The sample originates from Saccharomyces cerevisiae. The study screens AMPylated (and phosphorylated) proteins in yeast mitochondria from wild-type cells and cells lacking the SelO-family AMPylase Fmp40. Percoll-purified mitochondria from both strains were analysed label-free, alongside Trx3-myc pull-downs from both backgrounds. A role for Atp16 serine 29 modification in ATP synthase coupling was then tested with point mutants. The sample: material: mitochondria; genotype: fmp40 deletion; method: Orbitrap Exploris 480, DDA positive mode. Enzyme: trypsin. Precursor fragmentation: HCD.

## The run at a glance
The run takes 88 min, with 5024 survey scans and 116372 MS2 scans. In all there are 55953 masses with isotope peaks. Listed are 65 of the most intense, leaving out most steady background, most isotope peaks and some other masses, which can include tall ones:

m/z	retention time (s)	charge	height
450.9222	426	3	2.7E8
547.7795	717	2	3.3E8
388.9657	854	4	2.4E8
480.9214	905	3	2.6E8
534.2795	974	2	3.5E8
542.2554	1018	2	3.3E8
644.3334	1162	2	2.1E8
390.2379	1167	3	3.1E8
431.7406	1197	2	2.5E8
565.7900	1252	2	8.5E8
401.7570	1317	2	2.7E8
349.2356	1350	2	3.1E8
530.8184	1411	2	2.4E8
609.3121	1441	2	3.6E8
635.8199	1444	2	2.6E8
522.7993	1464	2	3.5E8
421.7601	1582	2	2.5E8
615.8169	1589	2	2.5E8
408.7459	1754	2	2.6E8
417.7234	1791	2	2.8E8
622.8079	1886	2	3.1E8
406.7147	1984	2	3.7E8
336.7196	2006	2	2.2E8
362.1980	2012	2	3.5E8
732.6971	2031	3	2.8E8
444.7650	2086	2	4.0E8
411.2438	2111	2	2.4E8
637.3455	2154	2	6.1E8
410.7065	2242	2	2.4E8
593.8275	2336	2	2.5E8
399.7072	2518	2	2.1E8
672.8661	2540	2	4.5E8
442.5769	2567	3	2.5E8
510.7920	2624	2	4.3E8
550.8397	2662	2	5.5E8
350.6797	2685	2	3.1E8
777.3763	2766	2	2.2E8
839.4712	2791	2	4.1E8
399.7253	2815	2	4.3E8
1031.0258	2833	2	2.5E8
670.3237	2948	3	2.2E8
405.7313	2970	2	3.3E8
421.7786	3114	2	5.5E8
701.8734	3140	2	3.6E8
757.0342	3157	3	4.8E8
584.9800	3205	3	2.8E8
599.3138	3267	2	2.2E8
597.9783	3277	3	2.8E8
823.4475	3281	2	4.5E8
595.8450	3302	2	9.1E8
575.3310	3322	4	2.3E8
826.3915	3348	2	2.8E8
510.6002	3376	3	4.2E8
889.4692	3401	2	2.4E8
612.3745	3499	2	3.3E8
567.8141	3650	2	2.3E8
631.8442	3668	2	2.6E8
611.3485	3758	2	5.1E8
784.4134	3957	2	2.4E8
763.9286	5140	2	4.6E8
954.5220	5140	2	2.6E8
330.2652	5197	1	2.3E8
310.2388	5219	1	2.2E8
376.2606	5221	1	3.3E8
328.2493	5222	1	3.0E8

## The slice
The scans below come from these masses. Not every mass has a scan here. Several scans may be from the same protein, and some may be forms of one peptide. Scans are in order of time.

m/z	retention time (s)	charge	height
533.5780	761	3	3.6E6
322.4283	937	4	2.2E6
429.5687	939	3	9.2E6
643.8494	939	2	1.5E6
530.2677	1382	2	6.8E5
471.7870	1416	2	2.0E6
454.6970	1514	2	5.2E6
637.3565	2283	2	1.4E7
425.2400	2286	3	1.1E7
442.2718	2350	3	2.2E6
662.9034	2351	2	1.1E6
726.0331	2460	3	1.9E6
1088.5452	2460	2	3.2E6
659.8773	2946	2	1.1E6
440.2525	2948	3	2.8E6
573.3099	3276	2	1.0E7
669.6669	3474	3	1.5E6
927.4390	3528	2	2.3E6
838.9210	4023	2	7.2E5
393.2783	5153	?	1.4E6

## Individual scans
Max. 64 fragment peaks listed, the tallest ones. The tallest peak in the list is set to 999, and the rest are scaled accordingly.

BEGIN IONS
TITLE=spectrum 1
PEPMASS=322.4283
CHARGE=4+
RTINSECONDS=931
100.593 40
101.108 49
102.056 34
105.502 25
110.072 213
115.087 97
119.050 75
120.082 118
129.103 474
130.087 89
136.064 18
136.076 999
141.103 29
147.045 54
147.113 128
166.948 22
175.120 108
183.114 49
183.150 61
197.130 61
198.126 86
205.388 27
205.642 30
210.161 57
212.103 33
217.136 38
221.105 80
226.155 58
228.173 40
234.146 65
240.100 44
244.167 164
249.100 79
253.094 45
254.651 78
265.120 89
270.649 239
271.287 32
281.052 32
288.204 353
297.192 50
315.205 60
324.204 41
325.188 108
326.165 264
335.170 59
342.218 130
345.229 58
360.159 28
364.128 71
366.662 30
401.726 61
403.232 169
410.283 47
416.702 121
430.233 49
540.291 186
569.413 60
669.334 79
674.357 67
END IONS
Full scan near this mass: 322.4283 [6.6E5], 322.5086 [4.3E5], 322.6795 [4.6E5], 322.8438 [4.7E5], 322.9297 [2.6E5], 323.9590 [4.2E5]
Leading candidate: KVNIYEHDLR, 99%
From: Protein MSS51, mitochondrial (MSS51, P32335)
Peak assignments: 136.08 [Imm-Y], 288.20 [y2], 326.17 [y5-H2O++], 270.65 [y4++], 110.07 [Imm-H], 540.29 [y4], 403.23 [y3], 342.22 [b3], 416.70 [y6++], 175.12 [y1], 325.19 [b3-NH3], 669.33 [y5], 335.17 [y5++], 210.16 [b2-H2O], 101.11 [a1], 253.09 [HD internal], 324.20 [b3-H2O], 228.17 [b2], 102.06 [Imm-E]

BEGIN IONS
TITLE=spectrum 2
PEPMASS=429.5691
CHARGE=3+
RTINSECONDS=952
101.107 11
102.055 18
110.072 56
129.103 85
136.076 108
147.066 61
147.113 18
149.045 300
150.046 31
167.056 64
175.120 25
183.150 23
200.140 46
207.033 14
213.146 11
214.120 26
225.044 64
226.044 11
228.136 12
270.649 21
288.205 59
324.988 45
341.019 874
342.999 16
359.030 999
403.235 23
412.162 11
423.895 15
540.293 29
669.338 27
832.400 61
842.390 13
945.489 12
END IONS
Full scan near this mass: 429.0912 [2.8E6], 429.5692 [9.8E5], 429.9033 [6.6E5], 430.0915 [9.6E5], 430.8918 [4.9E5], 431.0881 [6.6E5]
The same neutral mass as scan 1, at another charge and at about the same time. Recurring here: scan 1's y1, y2, y3, y4, y4++ and y5.
Leading candidate: KVNIYEHDLR, 90%
From: Protein MSS51, mitochondrial (MSS51, P32335)
Peak assignments: 136.08 [Imm-Y], 832.40 [y6], 288.21 [y2], 110.07 [Imm-H], 540.29 [y4], 669.34 [y5], 175.12 [y1], 403.24 [y3], 270.65 [y4++], 102.06 [Imm-E], 423.90 [prec-NH3+++], 945.49 [y7], 101.11 [a1]

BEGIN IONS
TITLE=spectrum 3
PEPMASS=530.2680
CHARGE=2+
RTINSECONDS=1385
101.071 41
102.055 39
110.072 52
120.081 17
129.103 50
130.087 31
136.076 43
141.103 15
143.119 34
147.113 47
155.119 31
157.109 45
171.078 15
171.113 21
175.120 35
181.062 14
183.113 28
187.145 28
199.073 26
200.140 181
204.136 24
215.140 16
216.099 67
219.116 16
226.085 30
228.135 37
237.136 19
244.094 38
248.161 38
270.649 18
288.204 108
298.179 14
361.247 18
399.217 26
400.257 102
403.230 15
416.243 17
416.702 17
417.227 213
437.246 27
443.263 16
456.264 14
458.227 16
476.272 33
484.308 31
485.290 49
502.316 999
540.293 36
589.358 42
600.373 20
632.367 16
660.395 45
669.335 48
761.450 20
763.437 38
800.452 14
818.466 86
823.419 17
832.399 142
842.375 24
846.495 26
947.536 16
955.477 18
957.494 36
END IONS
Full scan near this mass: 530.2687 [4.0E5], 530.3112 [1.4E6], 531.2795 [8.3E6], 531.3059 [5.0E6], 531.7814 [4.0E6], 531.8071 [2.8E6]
Against scan 1, the neutral mass is about 227.16 Da lighter. Shared peaks include that scan's y1, y2, y3, y4, y4++, y5 and y6++.
Leading candidate: NIYEHDLR, 99%
From: Protein MSS51, mitochondrial (MSS51, P32335)
Peak assignments: 200.14 [a2], 832.40 [y6], 288.20 [y2], 110.07 [Imm-H], 669.34 [y5], 157.11 [y1-H2O], 136.08 [Imm-Y], 102.06 [Imm-E], 228.14 [b2], 540.29 [y4], 175.12 [y1], 270.65 [y4++], 416.70 [y6++], 403.23 [y3]

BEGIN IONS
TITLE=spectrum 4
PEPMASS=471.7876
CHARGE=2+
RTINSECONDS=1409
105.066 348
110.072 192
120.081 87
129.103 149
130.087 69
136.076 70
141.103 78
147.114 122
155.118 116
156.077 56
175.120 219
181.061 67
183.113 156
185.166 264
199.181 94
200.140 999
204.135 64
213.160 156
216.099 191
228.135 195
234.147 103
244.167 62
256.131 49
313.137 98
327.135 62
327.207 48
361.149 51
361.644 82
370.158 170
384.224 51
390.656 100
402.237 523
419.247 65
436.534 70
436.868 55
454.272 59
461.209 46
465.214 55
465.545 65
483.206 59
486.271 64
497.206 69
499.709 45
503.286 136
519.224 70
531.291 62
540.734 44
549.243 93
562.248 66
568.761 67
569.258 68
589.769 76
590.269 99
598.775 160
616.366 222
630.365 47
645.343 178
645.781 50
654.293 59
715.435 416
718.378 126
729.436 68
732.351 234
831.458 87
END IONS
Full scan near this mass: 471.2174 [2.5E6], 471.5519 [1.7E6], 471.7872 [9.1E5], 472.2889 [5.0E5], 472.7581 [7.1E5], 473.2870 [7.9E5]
Leading candidate: NIVLTPASK, 99%
From: ATPase expression protein 1, mitochondrial (AEP1, P32493)
Peak assignments: 200.14 [a2], 402.24 [y4], 715.44 [y7], 616.37 [y6], 228.14 [b2], 129.10 [y1-H2O], 503.29 [y5], 147.11 [y1], 234.15 [y2], 130.09 [y1-NH3], 384.22 [y4-H2O], 256.13 [PAS internal], 327.21 [b3]

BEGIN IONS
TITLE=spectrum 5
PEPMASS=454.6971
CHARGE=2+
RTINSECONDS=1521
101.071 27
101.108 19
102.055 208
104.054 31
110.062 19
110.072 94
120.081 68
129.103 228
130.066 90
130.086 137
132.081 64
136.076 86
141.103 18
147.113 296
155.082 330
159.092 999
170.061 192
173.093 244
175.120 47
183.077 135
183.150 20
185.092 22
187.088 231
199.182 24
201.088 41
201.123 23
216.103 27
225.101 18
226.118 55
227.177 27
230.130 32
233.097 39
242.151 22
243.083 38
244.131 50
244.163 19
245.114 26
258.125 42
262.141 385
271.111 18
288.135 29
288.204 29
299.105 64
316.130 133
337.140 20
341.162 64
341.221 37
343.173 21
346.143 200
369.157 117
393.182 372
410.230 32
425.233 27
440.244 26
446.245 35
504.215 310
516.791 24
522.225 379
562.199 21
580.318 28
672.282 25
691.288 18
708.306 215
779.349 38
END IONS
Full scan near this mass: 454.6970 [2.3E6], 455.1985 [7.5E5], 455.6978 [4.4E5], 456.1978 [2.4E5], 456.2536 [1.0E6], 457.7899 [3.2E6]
Leading candidate: EAWEMDK, 99%
From: Protein MSS51, mitochondrial (MSS51, P32335)
Peak assignments: 159.09 [Imm-W], 262.14 [y2], 522.23 [y4], 393.18 [y3], 504.22 [y4-H2O], 147.11 [y1], 173.09 [a2], 129.10 [y1-H2O], 708.31 [y5], 102.06 [a1], 346.14 [y5-NH3++], 130.09 [y1-NH3], 183.08 [b2-H2O], 316.13 [WE internal], 369.16 [b3-H2O], 244.13 [y2-H2O], 258.13 [AW internal], 201.09 [b2], 779.35 [y6], 230.13 [AW-CO internal], 104.05 [Imm-M], 288.14 [WE-CO internal], 245.11 [y2-NH3], 562.20 [WEMD internal], 101.11 [Imm-K]

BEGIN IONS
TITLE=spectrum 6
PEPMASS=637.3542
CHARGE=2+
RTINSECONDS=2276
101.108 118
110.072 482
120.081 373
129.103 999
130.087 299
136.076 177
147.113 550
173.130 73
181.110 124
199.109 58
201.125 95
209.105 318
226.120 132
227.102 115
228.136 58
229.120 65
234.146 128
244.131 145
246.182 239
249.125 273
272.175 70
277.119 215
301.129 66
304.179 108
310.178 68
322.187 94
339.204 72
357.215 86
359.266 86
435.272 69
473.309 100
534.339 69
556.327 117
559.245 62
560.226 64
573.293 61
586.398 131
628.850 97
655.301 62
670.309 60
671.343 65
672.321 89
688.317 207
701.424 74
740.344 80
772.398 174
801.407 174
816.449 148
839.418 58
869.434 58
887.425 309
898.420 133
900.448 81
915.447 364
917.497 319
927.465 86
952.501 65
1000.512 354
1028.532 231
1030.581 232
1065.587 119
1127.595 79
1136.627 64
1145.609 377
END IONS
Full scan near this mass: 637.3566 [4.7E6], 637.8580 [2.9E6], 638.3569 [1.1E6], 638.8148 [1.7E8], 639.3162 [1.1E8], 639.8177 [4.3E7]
Leading candidate: KDLTDDINLVK, 99%
From: Protein MSS51, mitochondrial (MSS51, P32335)
Peak assignments: 129.10 [y1-H2O], 147.11 [y1], 1145.61 [y10], 915.45 [b8], 917.50 [y8], 130.09 [y1-NH3], 246.18 [y2], 1030.58 [y9], 1028.53 [b9], 688.32 [b6], 801.41 [b7], 816.45 [y7], 244.13 [b2], 898.42 [b8-NH3], 226.12 [b2-H2O], 586.40 [y5], 101.11 [a1], 227.10 [b2-NH3], 473.31 [y4], 628.85 [prec-NH3++], 201.13 [DL-CO internal], 359.27 [y3], 357.22 [b3], 1127.60 [b10], 701.42 [y6], 339.20 [b3-H2O], 229.12 [DL internal], 573.29 [b5], 670.31 [b6-H2O], 228.14 [IN internal]
Apparently also in the isolation window: HALIVYDDLSK, charge 2, m/z 637.34; its peaks: 209.11 [b2], 234.15 [y2], 322.19 [b3], 435.27 [b4], 534.34 [b5], 740.34 [y6], 839.42 [y7], 927.47 [b8], 952.50 [y8], 1065.59 [y9], 1136.63 [y10]

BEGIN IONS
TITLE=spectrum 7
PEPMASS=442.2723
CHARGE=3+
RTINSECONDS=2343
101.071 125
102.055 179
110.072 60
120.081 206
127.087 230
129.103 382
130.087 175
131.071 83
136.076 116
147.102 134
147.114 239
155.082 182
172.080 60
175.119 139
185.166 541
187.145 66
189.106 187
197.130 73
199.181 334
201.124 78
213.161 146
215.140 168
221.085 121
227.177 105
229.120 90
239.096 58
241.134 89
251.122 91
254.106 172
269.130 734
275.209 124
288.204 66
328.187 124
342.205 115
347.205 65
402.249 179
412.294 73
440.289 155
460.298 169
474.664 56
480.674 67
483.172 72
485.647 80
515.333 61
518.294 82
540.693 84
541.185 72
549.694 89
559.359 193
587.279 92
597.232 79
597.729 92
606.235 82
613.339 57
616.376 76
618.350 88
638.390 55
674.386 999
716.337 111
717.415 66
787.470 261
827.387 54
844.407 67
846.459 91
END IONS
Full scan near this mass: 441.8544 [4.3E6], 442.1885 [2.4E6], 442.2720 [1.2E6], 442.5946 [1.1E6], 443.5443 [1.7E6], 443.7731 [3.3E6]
Leading candidate: KGILPEATIINR, 90%
From: ATPase expression protein 1, mitochondrial (AEP1, P32493)
Peak assignments: 102.06 [Imm-E], 402.25 [y3], 175.12 [y1], 616.38 [y5], 412.29 [b4], 515.33 [y4], 638.39 [b6]

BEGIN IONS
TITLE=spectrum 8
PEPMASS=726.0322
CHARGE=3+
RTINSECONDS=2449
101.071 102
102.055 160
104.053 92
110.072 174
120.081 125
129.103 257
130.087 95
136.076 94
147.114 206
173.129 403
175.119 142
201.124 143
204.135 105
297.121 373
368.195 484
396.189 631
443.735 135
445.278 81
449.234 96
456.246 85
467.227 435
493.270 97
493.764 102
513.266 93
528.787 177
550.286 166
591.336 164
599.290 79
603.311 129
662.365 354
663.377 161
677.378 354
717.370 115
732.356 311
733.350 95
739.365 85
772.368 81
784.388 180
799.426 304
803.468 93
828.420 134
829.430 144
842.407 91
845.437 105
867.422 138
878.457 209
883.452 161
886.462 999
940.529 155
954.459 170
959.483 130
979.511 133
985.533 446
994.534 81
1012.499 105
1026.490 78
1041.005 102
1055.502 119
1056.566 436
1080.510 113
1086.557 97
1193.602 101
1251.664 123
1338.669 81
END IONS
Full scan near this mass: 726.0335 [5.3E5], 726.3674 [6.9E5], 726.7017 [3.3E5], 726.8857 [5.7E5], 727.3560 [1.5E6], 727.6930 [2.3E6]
Leading candidate: VPVGNSTEVENATSQLTGTSGK, 90%
From: Lipoyl synthase, mitochondrial (LIP5, P32875)
Peak assignments: 129.10 [y1-H2O], 878.46 [y9], 147.11 [y1], 784.39 [b8], 550.29 [y6], 883.45 [b9], 663.38 [y7], 102.06 [Imm-E], 979.51 [y10], 1012.50 [b10], 204.14 [y2], 101.07 [Imm-Q], 449.23 [y5], 130.09 [y1-NH3]
Apparently also in the isolation window: KPM(+15.99)IIASSQGGMNIEEVAER, charge 3, m/z 726.03; its peaks: 175.12 [y1], 603.31 [y5], 732.36 [y6], 845.44 [y7], 959.48 [y8]

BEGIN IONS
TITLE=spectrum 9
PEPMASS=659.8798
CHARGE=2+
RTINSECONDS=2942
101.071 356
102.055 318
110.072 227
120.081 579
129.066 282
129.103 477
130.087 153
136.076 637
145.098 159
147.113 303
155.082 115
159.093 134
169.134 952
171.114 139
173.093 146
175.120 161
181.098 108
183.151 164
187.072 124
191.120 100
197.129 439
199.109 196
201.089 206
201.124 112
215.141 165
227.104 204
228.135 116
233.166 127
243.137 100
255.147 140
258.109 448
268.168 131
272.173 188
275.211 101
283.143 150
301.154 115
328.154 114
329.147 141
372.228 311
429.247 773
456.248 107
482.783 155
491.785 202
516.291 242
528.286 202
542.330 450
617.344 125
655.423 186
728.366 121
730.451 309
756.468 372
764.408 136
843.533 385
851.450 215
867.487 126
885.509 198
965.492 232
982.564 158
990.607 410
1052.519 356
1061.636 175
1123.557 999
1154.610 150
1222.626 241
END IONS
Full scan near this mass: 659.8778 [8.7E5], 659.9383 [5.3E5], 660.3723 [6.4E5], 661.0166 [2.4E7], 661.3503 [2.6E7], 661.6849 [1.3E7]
Leading candidate: AGEAFIENVLKK, 90%
From: Lipoyl synthase, mitochondrial (LIP5, P32875)
Peak assignments: 120.08 [Imm-F], 129.10 [y1-H2O], 258.11 [b3], 990.61 [y8], 843.53 [y7], 101.07 [a2], 102.06 [Imm-E], 730.45 [y6], 147.11 [y1], 129.07 [b2], 1061.64 [y9], 130.09 [y1-NH3], 329.15 [b4], 301.15 [a4], 456.25 [IENV internal], 275.21 [y2]

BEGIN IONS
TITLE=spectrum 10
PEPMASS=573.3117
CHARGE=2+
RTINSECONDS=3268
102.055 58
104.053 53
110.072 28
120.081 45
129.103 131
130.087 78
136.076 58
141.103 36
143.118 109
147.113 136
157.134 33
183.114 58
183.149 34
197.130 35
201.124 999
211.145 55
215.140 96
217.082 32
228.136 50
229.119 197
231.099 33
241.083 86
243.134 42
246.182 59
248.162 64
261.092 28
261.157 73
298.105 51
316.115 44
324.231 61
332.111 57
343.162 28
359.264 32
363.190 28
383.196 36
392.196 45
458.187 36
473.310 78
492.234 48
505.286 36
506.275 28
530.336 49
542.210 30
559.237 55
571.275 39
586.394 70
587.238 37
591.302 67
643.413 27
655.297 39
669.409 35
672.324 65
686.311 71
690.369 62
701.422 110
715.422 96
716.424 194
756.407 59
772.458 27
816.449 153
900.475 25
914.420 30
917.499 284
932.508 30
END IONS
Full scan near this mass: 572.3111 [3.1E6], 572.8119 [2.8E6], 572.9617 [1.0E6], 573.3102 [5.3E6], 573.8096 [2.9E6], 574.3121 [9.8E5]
Against scan 6, this peptide measures about 128.09 Da lighter. Shared peaks include scan 6's y1, y2, y3, y4, y5, y6, y7 and y8.
Leading candidate: DLTDDINLVK, 99%
From: Protein MSS51, mitochondrial (MSS51, P32335)
Peak assignments: 201.12 [a2], 917.50 [y8], 229.12 [b2], 816.45 [y7], 147.11 [y1], 129.10 [y1-H2O], 701.42 [y6], 215.14 [LT internal], 473.31 [y4], 130.09 [y1-NH3], 586.39 [y5], 246.18 [y2], 332.11 [TDD internal], 228.14 [IN internal], 655.30 [b6-H2O], 458.19 [DDIN internal], 197.13 [LT-H2O internal], 359.26 [y3], 217.08 [TD internal], 542.21 [b5-H2O], 343.16 [DIN internal], 900.48 [y8-NH3]
Apparently also in the isolation window: NDDKNVVEIVVEDTK, charge 3, m/z 572.96; its peaks: 248.16 [y2], 363.19 [y3], 492.23 [y4], 591.30 [y5], 686.31 [b6], 690.37 [y6], 914.42 [b8]

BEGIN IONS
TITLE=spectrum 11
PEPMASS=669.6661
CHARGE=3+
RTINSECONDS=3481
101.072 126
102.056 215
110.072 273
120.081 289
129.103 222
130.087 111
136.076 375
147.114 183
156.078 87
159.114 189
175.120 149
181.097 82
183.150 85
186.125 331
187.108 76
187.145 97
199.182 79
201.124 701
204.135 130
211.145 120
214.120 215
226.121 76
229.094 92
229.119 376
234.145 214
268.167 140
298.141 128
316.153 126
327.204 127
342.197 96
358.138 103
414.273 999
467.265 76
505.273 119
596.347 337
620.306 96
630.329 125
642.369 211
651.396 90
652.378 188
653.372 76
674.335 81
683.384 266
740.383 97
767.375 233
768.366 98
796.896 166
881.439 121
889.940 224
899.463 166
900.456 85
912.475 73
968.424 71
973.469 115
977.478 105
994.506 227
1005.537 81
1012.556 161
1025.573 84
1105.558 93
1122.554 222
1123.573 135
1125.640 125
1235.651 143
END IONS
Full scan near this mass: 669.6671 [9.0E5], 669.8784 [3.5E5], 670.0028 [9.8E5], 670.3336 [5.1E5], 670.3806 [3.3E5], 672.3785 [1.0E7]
Leading candidate: VESVNNELQNIFDRDSK, 99%
From: ATPase expression protein 1, mitochondrial (AEP1, P32493)
Peak assignments: 201.12 [a2], 229.12 [b2], 120.08 [Imm-F], 767.38 [y6], 994.51 [y8], 889.94 [y15++], 129.10 [y1-H2O], 1122.55 [y9], 102.06 [Imm-E], 234.15 [y2], 147.11 [y1], 796.90 [y13++], 1235.65 [y10], 298.14 [b3-H2O], 316.15 [b3], 101.07 [Imm-Q], 881.44 [y15-NH3++], 505.27 [y4], 130.09 [y1-NH3], 977.48 [y8-NH3], 358.14 [NNE internal], 620.31 [y5], 674.34 [y11-NH3++]

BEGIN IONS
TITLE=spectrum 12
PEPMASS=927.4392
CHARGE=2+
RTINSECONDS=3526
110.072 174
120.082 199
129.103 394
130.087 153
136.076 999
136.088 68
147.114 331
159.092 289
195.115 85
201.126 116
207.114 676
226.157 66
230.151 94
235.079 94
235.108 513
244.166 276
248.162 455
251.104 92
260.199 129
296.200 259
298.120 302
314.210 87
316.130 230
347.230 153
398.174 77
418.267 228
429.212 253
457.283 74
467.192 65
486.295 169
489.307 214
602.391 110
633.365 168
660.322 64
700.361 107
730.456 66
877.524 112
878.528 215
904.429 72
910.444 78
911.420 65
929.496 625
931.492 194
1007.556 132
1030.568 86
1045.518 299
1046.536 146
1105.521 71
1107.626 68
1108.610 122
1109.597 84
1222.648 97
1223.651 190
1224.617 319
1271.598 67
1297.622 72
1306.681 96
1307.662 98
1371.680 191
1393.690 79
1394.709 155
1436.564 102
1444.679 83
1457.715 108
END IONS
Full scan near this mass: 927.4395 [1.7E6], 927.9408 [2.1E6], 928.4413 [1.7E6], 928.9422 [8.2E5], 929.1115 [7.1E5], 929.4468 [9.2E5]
Leading candidate: SFYSM(+15.99)DTEFQLAAVTK, 99%
From: Protein MSS51, mitochondrial (MSS51, P32335)
Peak assignments: 136.08 [Imm-Y], 207.11 [a2], 235.11 [b2], 248.16 [y2], 129.10 [y1-H2O], 147.11 [y1], 418.27 [y4], 489.31 [y5], 120.08 [Imm-F], 130.09 [y1-NH3], 347.23 [y3], 877.52 [y8], 602.39 [y6], 1222.65 [y11], 230.15 [y2-H2O], 398.17 [b3], 1107.63 [y10], 730.46 [y7], 467.19 [b4-H2O]

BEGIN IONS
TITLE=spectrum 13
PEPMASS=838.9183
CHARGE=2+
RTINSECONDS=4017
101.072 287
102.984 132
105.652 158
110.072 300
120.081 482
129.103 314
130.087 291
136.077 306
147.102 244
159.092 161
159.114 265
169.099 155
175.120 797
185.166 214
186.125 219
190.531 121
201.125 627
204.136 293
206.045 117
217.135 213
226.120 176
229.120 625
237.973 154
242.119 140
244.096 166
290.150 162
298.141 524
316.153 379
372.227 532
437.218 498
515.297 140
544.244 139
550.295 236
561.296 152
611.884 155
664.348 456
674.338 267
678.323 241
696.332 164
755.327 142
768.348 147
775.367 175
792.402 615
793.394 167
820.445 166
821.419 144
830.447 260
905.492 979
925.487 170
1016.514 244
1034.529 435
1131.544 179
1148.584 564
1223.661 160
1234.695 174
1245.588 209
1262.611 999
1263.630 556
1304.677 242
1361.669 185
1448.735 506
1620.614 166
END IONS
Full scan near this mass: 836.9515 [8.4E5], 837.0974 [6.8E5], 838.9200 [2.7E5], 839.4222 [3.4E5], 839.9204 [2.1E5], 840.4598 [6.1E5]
Relative to scan 11, the neutral mass is about 330.15 Da lighter. The peaks in common include scan 11's b2 and b3. Shifted by that mass: scan 11's y4 to 175.12 (y1 here), y5 to 290.15 (y2 here), y6 to 437.22 (y3 here), y8 to 664.35 (y5 here), y9 to 792.40 (y6 here).
Leading candidate: VESVNNELQNIFDR, 99%
From: ATPase expression protein 1, mitochondrial (AEP1, P32493)
Peak assignments: 1262.61 [y10], 905.49 [y7], 175.12 [y1], 201.13 [a2], 229.12 [b2], 792.40 [y6], 1148.58 [y9], 298.14 [b3-H2O], 1448.74 [y12], 437.22 [y3], 120.08 [Imm-F], 664.35 [y5], 1034.53 [y8], 316.15 [b3], 101.07 [Imm-Q], 1016.51 [y8-H2O], 550.30 [y4], 1245.59 [y10-NH3], 1361.67 [y11], 1131.54 [y9-NH3], 775.37 [y6-NH3], 244.10 [NE internal], 290.15 [y2], 755.33 [b7-NH3]

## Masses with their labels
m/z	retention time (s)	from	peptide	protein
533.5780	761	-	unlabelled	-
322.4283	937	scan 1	KVNIYEHDLR	MSS51
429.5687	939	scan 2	KVNIYEHDLR	MSS51
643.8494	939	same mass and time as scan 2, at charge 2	KVNIYEHDLR	MSS51
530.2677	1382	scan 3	NIYEHDLR	MSS51
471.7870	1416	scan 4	NIVLTPASK	AEP1
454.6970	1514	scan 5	EAWEMDK	MSS51
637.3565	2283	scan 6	KDLTDDINLVK	MSS51
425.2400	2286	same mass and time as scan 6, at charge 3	KDLTDDINLVK	MSS51
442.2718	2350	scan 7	KGILPEATIINR	AEP1
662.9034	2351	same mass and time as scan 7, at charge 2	KGILPEATIINR	AEP1
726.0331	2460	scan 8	VPVGNSTEVENATSQLTGTSGK	LIP5
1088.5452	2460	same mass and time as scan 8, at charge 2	VPVGNSTEVENATSQLTGTSGK	LIP5
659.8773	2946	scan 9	AGEAFIENVLKK	LIP5
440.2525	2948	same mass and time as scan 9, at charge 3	AGEAFIENVLKK	LIP5
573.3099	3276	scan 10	DLTDDINLVK	MSS51
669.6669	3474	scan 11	VESVNNELQNIFDRDSK	AEP1
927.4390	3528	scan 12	SFYSM(+15.99)DTEFQLAAVTK	MSS51
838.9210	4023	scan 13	VESVNNELQNIFDR	AEP1
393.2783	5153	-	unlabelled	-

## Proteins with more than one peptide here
- Scans 1, 2, 3, 5, 6, 10 and 12: 6 peptides of Protein MSS51, mitochondrial (MSS51, P32335). These scans cover residues 108-114, 127-136, 169-184 and 372-382 of its 436 residues.
- Scans 4, 7, 11 and 13: 4 peptides of ATPase expression protein 1, mitochondrial (AEP1, P32493). These scans cover residues 127-135, 173-189 and 312-323 of its 518 residues.
- Scans 8 and 9: 2 peptides of Lipoyl synthase, mitochondrial (LIP5, P32875). These scans cover residues 48-69 and 399-410 of its 414 residues.